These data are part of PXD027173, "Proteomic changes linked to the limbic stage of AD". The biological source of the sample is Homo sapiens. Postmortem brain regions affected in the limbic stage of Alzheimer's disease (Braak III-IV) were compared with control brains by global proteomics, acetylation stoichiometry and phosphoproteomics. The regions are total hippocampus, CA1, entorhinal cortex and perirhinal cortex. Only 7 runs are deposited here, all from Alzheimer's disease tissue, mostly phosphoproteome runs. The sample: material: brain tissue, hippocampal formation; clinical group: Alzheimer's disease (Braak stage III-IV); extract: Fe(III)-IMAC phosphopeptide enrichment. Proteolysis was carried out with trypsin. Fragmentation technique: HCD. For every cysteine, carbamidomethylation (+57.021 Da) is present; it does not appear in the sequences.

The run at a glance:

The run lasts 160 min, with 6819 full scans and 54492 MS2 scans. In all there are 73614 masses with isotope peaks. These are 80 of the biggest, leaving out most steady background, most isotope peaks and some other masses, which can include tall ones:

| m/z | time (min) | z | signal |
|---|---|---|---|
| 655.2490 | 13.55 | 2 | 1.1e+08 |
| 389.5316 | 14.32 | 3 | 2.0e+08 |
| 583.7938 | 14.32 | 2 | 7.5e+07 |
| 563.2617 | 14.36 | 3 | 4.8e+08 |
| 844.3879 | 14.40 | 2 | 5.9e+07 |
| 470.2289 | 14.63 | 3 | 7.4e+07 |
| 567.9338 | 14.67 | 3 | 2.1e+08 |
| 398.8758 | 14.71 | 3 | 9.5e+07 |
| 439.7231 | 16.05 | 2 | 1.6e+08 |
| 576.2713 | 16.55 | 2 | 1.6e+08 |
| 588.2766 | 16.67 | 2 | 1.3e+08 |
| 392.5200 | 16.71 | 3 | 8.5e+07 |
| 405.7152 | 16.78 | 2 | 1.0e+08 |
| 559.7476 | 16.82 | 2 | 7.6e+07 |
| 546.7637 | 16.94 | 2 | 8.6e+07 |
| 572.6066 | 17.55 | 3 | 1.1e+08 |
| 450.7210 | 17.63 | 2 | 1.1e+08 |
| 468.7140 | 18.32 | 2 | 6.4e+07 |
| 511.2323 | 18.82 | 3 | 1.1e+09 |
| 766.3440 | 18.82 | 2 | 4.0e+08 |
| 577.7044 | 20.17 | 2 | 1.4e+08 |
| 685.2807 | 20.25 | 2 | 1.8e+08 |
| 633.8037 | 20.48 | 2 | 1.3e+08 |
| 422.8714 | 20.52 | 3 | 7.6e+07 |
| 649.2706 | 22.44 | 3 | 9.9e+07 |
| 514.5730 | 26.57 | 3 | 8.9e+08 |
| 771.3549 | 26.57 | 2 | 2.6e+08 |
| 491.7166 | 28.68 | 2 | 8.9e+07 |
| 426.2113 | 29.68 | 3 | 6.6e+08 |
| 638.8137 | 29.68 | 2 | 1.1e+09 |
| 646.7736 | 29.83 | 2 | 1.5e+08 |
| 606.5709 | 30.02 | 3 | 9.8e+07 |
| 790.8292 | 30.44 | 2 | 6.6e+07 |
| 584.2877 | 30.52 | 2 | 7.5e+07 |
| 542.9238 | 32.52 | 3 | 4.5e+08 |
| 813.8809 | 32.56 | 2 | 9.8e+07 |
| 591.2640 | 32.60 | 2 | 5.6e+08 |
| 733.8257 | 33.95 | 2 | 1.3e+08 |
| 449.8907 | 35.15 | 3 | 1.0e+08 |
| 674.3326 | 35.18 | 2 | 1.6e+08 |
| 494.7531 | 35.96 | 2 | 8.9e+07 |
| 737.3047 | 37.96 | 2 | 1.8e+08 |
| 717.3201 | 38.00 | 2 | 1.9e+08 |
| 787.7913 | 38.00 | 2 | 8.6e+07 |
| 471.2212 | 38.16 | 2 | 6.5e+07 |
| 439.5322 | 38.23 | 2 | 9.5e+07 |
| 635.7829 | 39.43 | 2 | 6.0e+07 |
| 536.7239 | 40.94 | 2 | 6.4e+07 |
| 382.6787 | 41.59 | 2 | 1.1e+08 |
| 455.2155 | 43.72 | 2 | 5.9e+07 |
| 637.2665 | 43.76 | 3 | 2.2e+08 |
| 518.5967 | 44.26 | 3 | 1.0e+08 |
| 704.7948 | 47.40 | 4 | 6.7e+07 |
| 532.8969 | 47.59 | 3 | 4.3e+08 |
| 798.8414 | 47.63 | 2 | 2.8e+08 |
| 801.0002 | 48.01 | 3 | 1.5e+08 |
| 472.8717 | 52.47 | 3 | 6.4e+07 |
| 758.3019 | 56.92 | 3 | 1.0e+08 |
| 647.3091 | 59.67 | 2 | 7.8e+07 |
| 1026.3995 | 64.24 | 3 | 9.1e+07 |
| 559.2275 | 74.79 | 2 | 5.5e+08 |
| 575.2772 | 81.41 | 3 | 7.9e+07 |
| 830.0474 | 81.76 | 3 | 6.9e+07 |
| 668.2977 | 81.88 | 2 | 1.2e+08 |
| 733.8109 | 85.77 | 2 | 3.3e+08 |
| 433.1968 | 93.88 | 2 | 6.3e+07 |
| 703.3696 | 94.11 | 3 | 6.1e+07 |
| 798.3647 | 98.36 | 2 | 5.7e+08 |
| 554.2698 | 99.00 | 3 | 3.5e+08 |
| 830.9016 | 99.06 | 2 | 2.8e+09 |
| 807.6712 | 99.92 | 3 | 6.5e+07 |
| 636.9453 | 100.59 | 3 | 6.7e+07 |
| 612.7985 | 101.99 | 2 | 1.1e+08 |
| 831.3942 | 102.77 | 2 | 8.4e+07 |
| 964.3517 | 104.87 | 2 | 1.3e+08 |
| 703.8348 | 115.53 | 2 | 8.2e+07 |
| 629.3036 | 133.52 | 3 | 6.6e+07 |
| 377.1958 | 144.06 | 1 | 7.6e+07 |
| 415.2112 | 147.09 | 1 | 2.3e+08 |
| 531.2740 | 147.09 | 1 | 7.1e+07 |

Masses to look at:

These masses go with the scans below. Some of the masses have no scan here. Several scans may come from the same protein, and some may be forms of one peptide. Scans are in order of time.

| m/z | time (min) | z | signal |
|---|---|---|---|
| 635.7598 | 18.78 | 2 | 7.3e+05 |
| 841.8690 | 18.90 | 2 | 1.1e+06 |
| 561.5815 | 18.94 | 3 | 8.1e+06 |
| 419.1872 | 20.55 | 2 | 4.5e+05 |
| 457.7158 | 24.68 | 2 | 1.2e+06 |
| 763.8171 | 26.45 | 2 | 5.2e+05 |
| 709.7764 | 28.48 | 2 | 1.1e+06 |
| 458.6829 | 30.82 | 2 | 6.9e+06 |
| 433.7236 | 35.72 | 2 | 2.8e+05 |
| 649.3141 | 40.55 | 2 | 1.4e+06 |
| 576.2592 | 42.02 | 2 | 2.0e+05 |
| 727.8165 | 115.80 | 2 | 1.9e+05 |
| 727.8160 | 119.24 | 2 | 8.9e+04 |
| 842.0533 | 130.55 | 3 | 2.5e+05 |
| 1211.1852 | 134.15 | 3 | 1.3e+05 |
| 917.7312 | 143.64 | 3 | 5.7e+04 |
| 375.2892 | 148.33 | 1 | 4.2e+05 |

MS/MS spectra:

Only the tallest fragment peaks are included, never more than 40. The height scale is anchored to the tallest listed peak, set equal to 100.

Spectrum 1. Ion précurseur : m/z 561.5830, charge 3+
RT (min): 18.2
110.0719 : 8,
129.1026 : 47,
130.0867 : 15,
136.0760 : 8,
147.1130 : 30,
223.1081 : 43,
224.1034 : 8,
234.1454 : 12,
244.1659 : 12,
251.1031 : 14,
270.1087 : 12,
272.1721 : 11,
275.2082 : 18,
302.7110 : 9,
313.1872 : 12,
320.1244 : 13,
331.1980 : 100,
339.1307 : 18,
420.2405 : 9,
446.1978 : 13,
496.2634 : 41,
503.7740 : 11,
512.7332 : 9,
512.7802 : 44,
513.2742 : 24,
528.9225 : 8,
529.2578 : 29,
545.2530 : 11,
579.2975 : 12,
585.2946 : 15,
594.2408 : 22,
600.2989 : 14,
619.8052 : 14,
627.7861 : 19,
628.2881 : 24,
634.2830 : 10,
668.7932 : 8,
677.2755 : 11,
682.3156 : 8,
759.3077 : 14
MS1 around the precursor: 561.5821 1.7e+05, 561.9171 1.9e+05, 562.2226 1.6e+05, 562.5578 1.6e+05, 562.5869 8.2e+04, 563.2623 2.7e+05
Annotation: 129.1026 (y1-H2O) | 130.0867 (y1-NH3) | 147.1130 (y1) | 234.1454 (y2) | 270.1087 (internal PGD) | 313.1872 (y3-H2O) | 331.1980 (y3) | 496.2634 (b5-H3PO4) | 528.9225 (parent-H3PO4^3+) | 545.2530 (y10^2+) | 594.2408 (b5) | 600.2989 (y6) | 627.7861 (b12-H3PO4^2+) | 628.2881 (b12-H3PO4^2+ 13C)
Likeliest peptide: AANRT[+79.9663]PPKS[+79.9663]PGDPSK (confidence 0.90)
Source protein: Tubulin polymerization-promoting protein (TPPP, O94811)

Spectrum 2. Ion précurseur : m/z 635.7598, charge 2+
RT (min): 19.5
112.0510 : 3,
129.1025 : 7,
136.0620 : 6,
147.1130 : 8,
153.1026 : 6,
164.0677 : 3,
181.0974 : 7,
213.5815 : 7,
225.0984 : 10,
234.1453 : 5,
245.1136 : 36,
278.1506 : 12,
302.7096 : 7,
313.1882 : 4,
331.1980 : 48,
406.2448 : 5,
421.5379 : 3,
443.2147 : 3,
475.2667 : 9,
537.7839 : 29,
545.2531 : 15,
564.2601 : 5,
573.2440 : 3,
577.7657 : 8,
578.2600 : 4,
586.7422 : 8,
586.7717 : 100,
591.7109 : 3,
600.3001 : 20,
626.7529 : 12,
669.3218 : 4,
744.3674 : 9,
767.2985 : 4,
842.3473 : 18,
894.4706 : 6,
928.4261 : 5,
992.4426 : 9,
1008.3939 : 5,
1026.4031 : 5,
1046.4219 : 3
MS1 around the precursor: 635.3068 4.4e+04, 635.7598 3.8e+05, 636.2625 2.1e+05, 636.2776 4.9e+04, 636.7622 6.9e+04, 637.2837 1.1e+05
Against scan 1, this peptide measures about 412.22 Da lighter. Shared peaks include scan 1's y1, y2, y3, y6 and y10^2+.
Annotation: 129.1025 (y1-H2O) | 147.1130 (y1) | 181.0974 (b2-H3PO4) | 234.1453 (y2) | 278.1506 (b3-H3PO4) | 313.1882 (y3-H2O) | 331.1980 (y3) | 406.2448 (b4-H3PO4) | 545.2531 (y10^2+) | 573.2440 (b5-H3PO4) | 586.7717 (parent-H3PO4^2+) | 600.3001 (y6) | 626.7529 (parent-H2O^2+) | 669.3218 (y7-H3PO4) | 767.2985 (y7) | 842.3473 (b8-H3PO4) | 894.4706 (y9-H3PO4) | 992.4426 (y9)
Likeliest peptide: T[+79.9663]PPKS[+79.9663]PGDPSK (confidence 0.99)
Source protein: Tubulin polymerization-promoting protein (TPPP, O94811)

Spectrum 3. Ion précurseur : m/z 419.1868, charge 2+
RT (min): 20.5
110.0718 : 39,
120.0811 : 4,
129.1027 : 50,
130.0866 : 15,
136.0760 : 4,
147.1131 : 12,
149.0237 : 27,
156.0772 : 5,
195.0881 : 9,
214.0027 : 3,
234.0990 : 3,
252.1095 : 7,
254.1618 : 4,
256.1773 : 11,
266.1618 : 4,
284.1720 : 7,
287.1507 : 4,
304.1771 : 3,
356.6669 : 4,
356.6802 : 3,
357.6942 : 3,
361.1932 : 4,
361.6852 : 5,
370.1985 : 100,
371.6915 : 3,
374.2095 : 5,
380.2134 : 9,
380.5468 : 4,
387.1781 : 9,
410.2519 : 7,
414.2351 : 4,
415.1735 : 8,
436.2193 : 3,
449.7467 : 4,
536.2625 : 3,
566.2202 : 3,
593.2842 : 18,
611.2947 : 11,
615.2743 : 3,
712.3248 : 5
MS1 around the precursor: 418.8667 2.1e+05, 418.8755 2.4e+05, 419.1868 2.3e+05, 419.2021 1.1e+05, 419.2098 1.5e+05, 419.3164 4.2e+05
Annotation: no ion series assigned
Likeliest peptide: not identified

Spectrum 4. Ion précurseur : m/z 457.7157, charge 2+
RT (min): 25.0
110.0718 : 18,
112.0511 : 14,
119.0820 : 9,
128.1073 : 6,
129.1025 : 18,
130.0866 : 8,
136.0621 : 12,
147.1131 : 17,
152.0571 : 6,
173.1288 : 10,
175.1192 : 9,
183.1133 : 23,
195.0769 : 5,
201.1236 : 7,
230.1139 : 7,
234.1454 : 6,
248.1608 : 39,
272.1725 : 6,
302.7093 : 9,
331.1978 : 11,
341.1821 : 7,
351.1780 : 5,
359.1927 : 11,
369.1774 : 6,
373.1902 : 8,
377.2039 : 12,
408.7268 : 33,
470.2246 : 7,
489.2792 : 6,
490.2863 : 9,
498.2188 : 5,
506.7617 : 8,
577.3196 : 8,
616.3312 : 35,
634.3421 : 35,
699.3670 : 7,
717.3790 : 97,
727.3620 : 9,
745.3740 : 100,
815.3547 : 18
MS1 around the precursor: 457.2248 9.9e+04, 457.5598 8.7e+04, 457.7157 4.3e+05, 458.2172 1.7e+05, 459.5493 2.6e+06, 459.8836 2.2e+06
Annotation: 129.1025 (y1-H2O) | 130.0866 (y1-NH3) | 147.1131 (y1) | 173.1288 (internal SL-CO) | 183.1133 (b2-H3PO4) | 201.1236 (internal SL) | 248.1608 (y2) | 359.1927 (y3-H2O) | 377.2039 (y3) | 408.7268 (parent-H3PO4^2+) | 490.2863 (y4) | 577.3196 (y5) | 616.3312 (y6-H2O) | 634.3421 (y6) | 717.3790 (y7-H3PO4) | 815.3547 (y7)
Likeliest peptide: VT[+79.9663]GSLETK (confidence 0.95) or VTGS[+79.9663]LETK (confidence 0.05)
Localization is not certain.
Source protein: Non-selective voltage-gated ion channel VDAC1 (VDAC1, P21796)

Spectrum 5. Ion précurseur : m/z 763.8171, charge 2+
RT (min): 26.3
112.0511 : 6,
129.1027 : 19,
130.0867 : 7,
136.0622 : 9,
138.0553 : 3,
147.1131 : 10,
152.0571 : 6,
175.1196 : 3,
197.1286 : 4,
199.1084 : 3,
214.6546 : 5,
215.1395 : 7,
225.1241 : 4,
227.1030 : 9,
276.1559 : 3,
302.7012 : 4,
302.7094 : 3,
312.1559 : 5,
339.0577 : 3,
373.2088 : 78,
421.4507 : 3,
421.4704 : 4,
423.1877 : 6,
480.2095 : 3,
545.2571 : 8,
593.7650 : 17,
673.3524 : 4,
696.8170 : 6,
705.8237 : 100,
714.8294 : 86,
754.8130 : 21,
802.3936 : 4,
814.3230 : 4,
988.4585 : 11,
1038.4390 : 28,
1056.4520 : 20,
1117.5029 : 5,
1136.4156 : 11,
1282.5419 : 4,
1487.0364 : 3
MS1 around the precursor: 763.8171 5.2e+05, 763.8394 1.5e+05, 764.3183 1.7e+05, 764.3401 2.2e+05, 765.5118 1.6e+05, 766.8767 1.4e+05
Annotation: 129.1027 (y1-H2O) | 130.0867 (y1-NH3) | 147.1131 (y1) | 199.1084 (internal PE-CO) | 215.1395 (a2) | 225.1241 (b2-H2O) | 227.1030 (internal PE) | 276.1559 (y2) | 312.1559 (b3-H3PO4) | 373.2088 (y3) | 545.2571 (y5) | 593.7650 (y11-H3PO4^2+) | 673.3524 (y6) | 714.8294 (parent-H3PO4^2+) | 754.8130 (parent-H2O^2+) | 802.3936 (y7) | 988.4585 (y9) | 1056.4520 (b10-H3PO4) | 1117.5029 (y10) | 1136.4156 (b10-H2O) | 1282.5419 (b12-H3PO4)
Likeliest peptide: ELS[+79.9663]EGEEKGDPEK (confidence 0.99)
Source protein: Sodium channel protein type 8 subunit alpha (SCN8A, Q9UQD0)

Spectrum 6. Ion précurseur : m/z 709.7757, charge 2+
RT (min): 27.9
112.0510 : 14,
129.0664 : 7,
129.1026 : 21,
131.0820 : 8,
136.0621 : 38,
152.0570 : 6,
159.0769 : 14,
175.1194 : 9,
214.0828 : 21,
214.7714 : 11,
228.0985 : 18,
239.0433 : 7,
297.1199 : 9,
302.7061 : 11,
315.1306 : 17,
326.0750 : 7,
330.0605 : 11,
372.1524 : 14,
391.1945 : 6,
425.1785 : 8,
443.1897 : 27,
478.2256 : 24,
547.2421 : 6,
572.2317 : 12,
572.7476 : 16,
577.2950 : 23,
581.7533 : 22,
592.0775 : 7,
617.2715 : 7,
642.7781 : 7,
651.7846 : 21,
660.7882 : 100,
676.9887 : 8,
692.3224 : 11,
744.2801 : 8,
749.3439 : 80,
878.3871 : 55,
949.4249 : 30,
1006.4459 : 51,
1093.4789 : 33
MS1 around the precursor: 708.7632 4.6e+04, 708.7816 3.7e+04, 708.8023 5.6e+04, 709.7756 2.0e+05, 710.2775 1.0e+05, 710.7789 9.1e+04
Annotation: 129.0664 (internal GA) | 131.0820 (a2) | 159.0769 (b2) | 175.1194 (y1) | 228.0985 (b3-H3PO4) | 239.0433 (internal AS[+79.9663]) | 315.1306 (b4-H3PO4) | 326.0750 (b3) | 372.1524 (b5-H3PO4) | 391.1945 (y3) | 443.1897 (b6-H3PO4) | 478.2256 (y4) | 547.2421 (y11^2+) | 572.2317 (b7-H3PO4) | 577.2950 (y5) | 581.7533 (y12-H3PO4^2+) | 617.2715 (y13-H3PO4^2+) | 660.7882 (parent-H3PO4^2+) | 692.3224 (y6) | 744.2801 (b9-H3PO4) | 749.3439 (y7) | 878.3871 (y8) | 949.4249 (y9) | 1006.4459 (y10) | 1093.4789 (y11)
Likeliest peptide: SAS[+79.9663]SGAEGDVSSER (confidence 0.95)
Source protein: D-aminoacyl-tRNA deacylase 1 (DTD1, Q8TEA8)

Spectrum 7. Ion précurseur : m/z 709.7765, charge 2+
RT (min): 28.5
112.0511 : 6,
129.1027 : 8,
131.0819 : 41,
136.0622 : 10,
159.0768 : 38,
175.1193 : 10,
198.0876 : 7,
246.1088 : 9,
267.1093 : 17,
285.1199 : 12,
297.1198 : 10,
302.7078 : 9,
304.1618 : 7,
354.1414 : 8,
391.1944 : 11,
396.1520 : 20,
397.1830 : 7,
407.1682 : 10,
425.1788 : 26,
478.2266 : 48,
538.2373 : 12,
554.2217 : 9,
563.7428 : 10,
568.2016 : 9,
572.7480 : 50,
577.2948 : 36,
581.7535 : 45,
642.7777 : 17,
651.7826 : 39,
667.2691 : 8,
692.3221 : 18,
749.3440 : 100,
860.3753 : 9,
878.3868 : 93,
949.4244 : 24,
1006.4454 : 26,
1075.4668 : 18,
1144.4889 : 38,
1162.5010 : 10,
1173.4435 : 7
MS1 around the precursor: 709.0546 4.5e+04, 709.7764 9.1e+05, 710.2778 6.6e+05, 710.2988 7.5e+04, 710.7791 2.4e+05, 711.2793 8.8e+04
Same precursor as scan 6. A modification may sit on another residue here, which would move the fragments between the two sites. The peaks in common include that scan's y3, y4, y5, y6, y7, y8, y9 and y10.
Annotation: 131.0819 (a2) | 159.0768 (b2) | 175.1193 (y1) | 246.1088 (b3) | 304.1618 (y2) | 391.1944 (y3) | 478.2266 (y4) | 538.2373 (y11-H3PO4^2+) | 577.2948 (y5) | 581.7535 (y12-H3PO4^2+) | 692.3221 (y6) | 749.3440 (y7) | 860.3753 (y8-H2O) | 878.3868 (y8) | 949.4244 (y9) | 1006.4454 (y10) | 1075.4668 (y11-H3PO4) | 1162.5010 (y12-H3PO4) | 1173.4435 (y11)
Likeliest peptide: SASS[+79.9663]GAEGDVSSER (confidence 0.99)
Source protein: D-aminoacyl-tRNA deacylase 1 (DTD1, Q8TEA8)

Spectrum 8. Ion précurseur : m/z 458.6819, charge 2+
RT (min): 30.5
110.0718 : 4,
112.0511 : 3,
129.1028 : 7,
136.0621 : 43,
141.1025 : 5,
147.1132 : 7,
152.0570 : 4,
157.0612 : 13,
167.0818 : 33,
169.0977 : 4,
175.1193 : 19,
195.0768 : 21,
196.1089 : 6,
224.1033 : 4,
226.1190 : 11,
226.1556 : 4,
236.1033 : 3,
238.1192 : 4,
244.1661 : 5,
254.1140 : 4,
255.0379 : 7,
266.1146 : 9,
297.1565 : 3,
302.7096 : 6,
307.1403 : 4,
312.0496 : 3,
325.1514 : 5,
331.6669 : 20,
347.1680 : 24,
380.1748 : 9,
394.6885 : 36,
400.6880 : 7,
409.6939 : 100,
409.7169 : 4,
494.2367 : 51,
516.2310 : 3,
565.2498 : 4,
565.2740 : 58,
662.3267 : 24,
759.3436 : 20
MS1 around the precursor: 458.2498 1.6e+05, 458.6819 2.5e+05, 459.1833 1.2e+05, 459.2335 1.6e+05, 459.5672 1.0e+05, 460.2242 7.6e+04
Annotation: 141.1025 (internal PA-CO) | 157.0612 (b2-H3PO4) | 169.0977 (internal PA) | 175.1193 (y1) | 254.1140 (b3-H3PO4) | 255.0379 (b2) | 325.1514 (b4-H3PO4) | 331.6669 (y6^2+) | 347.1680 (y3) | 409.6939 (parent-H3PO4^2+) | 494.2367 (y4) | 565.2740 (y5) | 662.3267 (y6)
Likeliest peptide: SS[+79.9663]PAFGDR (confidence 0.60) or S[+79.9663]SPAFGDR (confidence 0.35)
Localization is not certain.
Source protein: Delta-aminolevulinic acid dehydratase (ALAD, P13716)

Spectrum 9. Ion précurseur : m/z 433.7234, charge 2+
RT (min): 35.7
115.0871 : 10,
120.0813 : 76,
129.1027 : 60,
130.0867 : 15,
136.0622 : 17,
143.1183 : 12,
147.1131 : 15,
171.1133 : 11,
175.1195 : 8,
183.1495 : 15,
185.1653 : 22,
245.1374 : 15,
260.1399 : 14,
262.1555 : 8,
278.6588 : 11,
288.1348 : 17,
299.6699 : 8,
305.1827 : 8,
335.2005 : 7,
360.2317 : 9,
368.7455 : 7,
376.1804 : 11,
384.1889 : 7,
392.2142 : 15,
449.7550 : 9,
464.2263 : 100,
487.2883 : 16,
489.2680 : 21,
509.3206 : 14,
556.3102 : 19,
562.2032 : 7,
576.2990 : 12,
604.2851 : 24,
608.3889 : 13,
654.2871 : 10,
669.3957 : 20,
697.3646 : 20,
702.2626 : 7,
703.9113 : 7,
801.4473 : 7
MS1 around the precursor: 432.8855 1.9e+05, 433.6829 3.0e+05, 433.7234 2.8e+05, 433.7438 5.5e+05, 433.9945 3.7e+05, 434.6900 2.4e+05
Annotation: 129.1027 (y1-H2O) | 130.0867 (y1-NH3) | 147.1131 (y1) | 185.1653 (a2) | 278.6588 (y6-H3PO4^2+) | 335.2005 (y7-H3PO4^2+) | 384.1889 (y7^2+) | 487.2883 (y5) | 556.3102 (y6-H3PO4) | 654.2871 (y6) | 669.3957 (y7-H3PO4)
Likeliest peptide: VLS[+79.9663]PTAAK (confidence 0.99)
Source protein: Serine/threonine-protein phosphatase 1 regulatory subunit 10 (PPP1R10, Q96QC0)

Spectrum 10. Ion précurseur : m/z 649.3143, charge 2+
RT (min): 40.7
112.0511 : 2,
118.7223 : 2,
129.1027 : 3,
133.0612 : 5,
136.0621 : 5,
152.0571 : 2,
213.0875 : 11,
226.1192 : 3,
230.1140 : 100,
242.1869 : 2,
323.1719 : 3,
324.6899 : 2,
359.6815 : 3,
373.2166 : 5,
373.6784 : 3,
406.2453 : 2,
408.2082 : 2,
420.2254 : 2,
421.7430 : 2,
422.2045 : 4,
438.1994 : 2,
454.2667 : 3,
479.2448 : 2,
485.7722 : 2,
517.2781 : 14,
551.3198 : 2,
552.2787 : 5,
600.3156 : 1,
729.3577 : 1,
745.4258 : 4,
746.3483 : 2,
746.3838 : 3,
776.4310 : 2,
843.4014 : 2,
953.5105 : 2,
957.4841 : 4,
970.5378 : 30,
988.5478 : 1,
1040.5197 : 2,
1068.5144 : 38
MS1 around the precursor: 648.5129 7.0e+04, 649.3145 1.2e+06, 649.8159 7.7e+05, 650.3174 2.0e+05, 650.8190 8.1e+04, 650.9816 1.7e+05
Annotation: 133.0612 (y1) | 213.0875 (y2-NH3) | 226.1192 (internal PQ) | 230.1140 (y2) | 242.1869 (b2) | 323.1719 (internal PPQ) | 324.6899 (b6-H3PO4^2+) | 373.2166 (b7-H3PO4^2+) | 373.6784 (b6^2+) | 420.2254 (internal PPPQ) | 421.7430 (b8-H3PO4^2+) | 422.2045 (b7^2+) | 438.1994 (y4-NH3) | 454.2667 (b4-H3PO4) | 485.7722 (b9-H3PO4^2+) | 517.2781 (internal PPPPQ) | 551.3198 (b5-H3PO4) | 552.2787 (y5) | 729.3577 (y7-NH3) | 745.4258 (b7-H3PO4) | 746.3483 (b6) | 746.3838 (y7) | 843.4014 (b7) | 970.5378 (b9-H3PO4) | 1040.5197 (a9) | 1068.5144 (b9)
Likeliest peptide: LKET[+79.9663]PPPPQPN (confidence 0.99)
Source protein: Ras-related protein Rab-3C (RAB3C, Q96E17)

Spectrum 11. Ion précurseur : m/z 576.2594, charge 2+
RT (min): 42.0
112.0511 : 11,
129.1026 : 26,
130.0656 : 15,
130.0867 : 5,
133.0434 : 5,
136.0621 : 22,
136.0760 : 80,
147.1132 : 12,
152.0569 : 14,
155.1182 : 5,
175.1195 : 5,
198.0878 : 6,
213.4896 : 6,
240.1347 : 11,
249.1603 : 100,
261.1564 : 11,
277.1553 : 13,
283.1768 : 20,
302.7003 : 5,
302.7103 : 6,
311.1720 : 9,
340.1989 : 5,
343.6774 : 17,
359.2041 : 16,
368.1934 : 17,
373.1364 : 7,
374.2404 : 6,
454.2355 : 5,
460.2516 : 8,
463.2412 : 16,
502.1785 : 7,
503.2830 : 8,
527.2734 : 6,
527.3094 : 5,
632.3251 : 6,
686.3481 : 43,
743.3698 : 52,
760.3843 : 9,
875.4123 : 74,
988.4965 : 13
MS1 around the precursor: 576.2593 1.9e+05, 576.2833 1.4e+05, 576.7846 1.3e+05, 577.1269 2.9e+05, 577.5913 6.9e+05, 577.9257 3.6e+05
Annotation: 175.1195 (y1) | 198.0878 (b3-H3PO4) | 311.1720 (b4-H3PO4) | 343.6774 (y6^2+) | 359.2041 (y3) | 368.1934 (b5-H3PO4) | 460.2516 (y4) | 463.2412 (y9-H3PO4^2+) | 527.2734 (parent-H3PO4^2+) | 686.3481 (y6) | 743.3698 (y7)
Likeliest peptide: AGS[+79.9663]LGPETPSR (confidence 0.99)
Source protein: Serine/threonine-protein kinase WNK2 (WNK2, Q9Y3S1)
Looks chimeric with: YIDQEELNK, 2+, precursor 576.28. Ions: 147.1132 (y1) | 261.1564 (y2) | 277.1553 (b2) | 374.2404 (y3) | 503.2830 (y4) | 632.3251 (y5) | 760.3843 (y6) | 875.4123 (y7) | 988.4965 (y8)

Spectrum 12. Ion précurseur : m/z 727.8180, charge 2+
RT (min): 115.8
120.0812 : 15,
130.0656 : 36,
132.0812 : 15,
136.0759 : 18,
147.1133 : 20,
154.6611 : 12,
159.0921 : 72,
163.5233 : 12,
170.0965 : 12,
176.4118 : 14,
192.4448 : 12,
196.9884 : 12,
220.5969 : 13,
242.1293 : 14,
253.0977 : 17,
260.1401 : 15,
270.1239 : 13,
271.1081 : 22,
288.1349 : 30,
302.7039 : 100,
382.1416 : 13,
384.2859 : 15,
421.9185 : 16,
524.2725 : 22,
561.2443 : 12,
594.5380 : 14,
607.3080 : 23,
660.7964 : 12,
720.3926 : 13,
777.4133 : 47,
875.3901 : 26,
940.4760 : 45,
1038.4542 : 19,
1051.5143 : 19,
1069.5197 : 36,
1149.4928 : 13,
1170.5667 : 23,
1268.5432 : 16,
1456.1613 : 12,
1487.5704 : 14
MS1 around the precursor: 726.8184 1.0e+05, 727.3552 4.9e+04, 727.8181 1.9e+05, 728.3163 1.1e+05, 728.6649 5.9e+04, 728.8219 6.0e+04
Annotation: 120.0812 (imm F) | 136.0759 (imm Y) | 147.1133 (y1) | 159.0921 (imm W) | 260.1401 (a2) | 270.1239 (b2-H2O) | 288.1349 (b2) | 524.2725 (y4) | 607.3080 (y5-H3PO4) | 720.3926 (y6-H3PO4) | 777.4133 (y7-H3PO4) | 875.3901 (y7) | 940.4760 (y8-H3PO4) | 1038.4542 (y8) | 1069.5197 (y9-H3PO4) | 1149.4928 (y9-H2O) | 1170.5667 (y10-H3PO4) | 1268.5432 (y10)
Likeliest peptide: WTEYGLT[+79.9663]FTEK (confidence 0.95)
Source protein: Non-selective voltage-gated ion channel VDAC1 (VDAC1, P21796)

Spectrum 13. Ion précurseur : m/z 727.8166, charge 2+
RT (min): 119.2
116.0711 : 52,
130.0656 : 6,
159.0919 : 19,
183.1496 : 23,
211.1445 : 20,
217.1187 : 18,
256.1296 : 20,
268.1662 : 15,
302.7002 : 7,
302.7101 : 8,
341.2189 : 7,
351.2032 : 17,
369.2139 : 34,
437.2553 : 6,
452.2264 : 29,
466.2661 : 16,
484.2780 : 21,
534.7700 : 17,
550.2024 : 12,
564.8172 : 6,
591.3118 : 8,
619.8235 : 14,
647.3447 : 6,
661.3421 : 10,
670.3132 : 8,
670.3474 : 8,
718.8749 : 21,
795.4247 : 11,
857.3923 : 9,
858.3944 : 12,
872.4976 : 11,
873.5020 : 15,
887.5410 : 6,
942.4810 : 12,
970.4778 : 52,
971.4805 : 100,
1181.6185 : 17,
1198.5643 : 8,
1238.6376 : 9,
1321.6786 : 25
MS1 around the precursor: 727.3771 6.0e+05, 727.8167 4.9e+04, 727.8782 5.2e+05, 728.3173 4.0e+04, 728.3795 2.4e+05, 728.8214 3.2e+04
Annotation: 159.0919 (imm W) | 795.4247 (y7)
Likeliest peptide: WT[+79.9663]EYGLTFTEK (confidence 0.45) or WTEY[+79.9663]GLTFTEK (confidence 0.10)
Localization is not certain.
Source protein: Non-selective voltage-gated ion channel VDAC1 (VDAC1, P21796), if the peptide is right

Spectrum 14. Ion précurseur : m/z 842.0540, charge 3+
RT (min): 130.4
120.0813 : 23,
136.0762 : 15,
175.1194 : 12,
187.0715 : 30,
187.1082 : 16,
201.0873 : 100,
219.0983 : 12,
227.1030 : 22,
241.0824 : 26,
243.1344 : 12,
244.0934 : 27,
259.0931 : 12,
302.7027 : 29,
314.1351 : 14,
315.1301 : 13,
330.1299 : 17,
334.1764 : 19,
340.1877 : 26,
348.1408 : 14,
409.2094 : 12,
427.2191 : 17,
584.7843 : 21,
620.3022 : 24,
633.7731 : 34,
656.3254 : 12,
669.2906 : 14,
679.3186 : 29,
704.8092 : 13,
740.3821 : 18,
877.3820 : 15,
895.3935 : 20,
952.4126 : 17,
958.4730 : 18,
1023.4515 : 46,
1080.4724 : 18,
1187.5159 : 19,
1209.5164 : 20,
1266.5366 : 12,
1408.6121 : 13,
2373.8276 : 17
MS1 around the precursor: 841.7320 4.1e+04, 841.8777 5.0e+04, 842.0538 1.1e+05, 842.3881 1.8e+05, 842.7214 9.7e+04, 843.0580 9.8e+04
Annotation: 187.0715 (internal EG) | 201.0873 (y2-H2O) | 219.0983 (y2) | 227.1030 (internal PE) | 241.0824 (internal EE-H2O) | 243.1344 (internal LE) | 244.0934 (internal GEG) | 259.0931 (internal EE) | 314.1351 (internal SPE) | 315.1301 (internal EGAG) | 330.1299 (y3-H2O) | 340.1877 (internal PEL) | 348.1408 (y3) | 427.2191 (internal SPEL) | 584.7843 (b12-H3PO4^2+) | 620.3022 (b13-H3PO4^2+) | 633.7731 (b12^2+) | 669.2906 (b13^2+) | 679.3186 (b5) | 704.8092 (b14^2+) | 877.3820 (b7-H2O) | 895.3935 (b7) | 952.4126 (b8) | 958.4730 (y9) | 1023.4515 (b9) | 1080.4724 (b10) | 1209.5164 (b11) | 1266.5366 (b12) | 1408.6121 (b14)
Likeliest peptide: RLS[+79.9663]LESEGAGEGAAASPELSALEEA (confidence 0.95)
Source protein: Tubulin polymerization-promoting protein (TPPP, O94811)

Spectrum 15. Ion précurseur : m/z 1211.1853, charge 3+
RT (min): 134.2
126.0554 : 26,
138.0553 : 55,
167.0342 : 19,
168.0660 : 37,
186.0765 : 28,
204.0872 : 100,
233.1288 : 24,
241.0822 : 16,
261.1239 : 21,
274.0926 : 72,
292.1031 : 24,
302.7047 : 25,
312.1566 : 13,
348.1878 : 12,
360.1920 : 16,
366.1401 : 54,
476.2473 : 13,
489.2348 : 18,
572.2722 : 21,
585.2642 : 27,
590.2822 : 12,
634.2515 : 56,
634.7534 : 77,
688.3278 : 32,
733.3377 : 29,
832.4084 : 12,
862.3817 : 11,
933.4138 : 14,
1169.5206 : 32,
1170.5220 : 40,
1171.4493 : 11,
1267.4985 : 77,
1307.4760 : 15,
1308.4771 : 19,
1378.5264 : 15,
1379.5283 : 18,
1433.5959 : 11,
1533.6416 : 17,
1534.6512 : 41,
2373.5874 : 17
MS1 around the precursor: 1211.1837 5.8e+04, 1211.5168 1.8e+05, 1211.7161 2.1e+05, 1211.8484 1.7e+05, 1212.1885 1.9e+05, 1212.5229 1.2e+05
Annotation: 348.1878 (y4) | 360.1920 (internal PYV) | 476.2473 (y6) | 489.2348 (internal PYVE) | 585.2642 (y15-H3PO4^2+) | 590.2822 (internal PYVET) | 634.2515 (y15^2+) | 634.7534 (y15^2+ 13C) | 688.3278 (y8) | 1169.5206 (y15-H3PO4) | 1170.5220 (b10-H2O) | 1267.4985 (y15) | 1378.5264 (y16-H2O) | 1379.5283 (y16-H2O 13C) | 1533.6416 (b13)
Likeliest peptide: LIPLDEECSMDETPYVETLEPGGSGGS[+79.9663]PDGAGGSK (confidence 0.50) or LIPLDEECSMDETPYVETLEPGGS[+79.9663]GGSPDGAGGSK (confidence 0.10)
Localization is not certain.
Source protein: Serine/threonine-protein phosphatase 1 regulatory subunit 10 (PPP1R10, Q96QC0), if the peptide is right

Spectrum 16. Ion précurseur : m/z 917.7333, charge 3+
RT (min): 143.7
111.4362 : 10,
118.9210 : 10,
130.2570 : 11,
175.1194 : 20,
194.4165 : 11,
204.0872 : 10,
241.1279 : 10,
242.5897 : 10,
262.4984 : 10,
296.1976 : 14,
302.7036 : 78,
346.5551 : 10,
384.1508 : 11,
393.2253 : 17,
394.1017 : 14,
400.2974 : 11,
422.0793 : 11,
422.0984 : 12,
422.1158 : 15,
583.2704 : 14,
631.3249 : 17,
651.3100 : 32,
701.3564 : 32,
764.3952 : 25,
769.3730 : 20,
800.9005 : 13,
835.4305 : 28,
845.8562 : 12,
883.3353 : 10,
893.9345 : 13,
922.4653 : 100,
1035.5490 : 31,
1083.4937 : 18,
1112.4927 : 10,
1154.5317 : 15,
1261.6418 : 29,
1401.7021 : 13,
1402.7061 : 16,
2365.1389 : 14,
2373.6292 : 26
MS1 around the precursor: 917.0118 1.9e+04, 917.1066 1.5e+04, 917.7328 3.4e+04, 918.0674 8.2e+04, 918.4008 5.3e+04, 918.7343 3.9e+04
Annotation: 175.1194 (y1) | 296.1976 (b3-H3PO4) | 393.2253 (y3) | 394.1017 (internal S[+79.9663]PE) | 631.3249 (y11^2+) | 651.3100 (y5) | 701.3564 (y13-H3PO4^2+) | 764.3952 (y6) | 769.3730 (b8-H3PO4) | 800.9005 (y16-H3PO4^2+) | 835.4305 (y7) | 893.9345 (y18-H3PO4^2+) | 922.4653 (y8) | 1035.5490 (y9) | 1083.4937 (b12-H3PO4) | 1154.5317 (b13-H3PO4) | 1261.6418 (y11) | 1401.7021 (y13-H3PO4) | 1402.7061 (y13-H3PO4 13C)
Likeliest peptide: LS[+79.9663]LESEGAGEGAAAS[+79.9663]PELSALEEAFR (confidence 0.60) or LSLES[+79.9663]EGAGEGAAAS[+79.9663]PELSALEEAFR (confidence 0.40)
Localization is not certain.
Source protein: Tubulin polymerization-promoting protein (TPPP, O94811)

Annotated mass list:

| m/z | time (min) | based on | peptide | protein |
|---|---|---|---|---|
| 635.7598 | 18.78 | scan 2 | T[+79.9663]PPKS[+79.9663]PGDPSK | TPPP |
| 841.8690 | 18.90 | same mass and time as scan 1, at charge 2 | AANRT[+79.9663]PPKS[+79.9663]PGDPSK | TPPP |
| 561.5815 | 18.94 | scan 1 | AANRT[+79.9663]PPKS[+79.9663]PGDPSK | TPPP |
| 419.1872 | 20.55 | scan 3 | unlabelled | - |
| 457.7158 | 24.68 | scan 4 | VT[+79.9663]GSLETK (site uncertain) | VDAC1 |
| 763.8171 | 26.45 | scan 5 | ELS[+79.9663]EGEEKGDPEK | SCN8A |
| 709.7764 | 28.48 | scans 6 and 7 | SASS[+79.9663]GAEGDVSSER | DTD1 |
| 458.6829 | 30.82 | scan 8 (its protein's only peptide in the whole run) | SS[+79.9663]PAFGDR (site uncertain) | ALAD (rests on one peptide) |
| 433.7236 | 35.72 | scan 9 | VLS[+79.9663]PTAAK | PPP1R10 |
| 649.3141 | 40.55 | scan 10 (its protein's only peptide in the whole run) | LKET[+79.9663]PPPPQPN | RAB3C (rests on one peptide) |
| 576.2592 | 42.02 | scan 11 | AGS[+79.9663]LGPETPSR | WNK2 |
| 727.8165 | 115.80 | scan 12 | WTEYGLT[+79.9663]FTEK | VDAC1 |
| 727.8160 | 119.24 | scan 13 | WT[+79.9663]EYGLTFTEK (only a guess) | VDAC1, if the peptide is right |
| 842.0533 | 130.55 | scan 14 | RLS[+79.9663]LESEGAGEGAAASPELSALEEA | TPPP |
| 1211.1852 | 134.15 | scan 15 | LIPLDEECSMDETPYVETLEPGGSGGS[+79.9663]PDGAGGSK (uncertain) | PPP1R10, if the peptide is right |
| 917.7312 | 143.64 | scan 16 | LS[+79.9663]LESEGAGEGAAAS[+79.9663]PELSALEEAFR (site uncertain) | TPPP |
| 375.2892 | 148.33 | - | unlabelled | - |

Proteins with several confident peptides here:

- Scans 1, 2, 14 and 16: 4 peptides of Tubulin polymerization-promoting protein (TPPP, O94811). These scans cover residues 10-24 and 30-56 of its 219 residues.
- Scans 4 and 12: 2 peptides of Non-selective voltage-gated ion channel VDAC1 (VDAC1, P21796). These scans cover residues 54-61 and 64-74 of its 283 residues. Scan 13 may belong here too.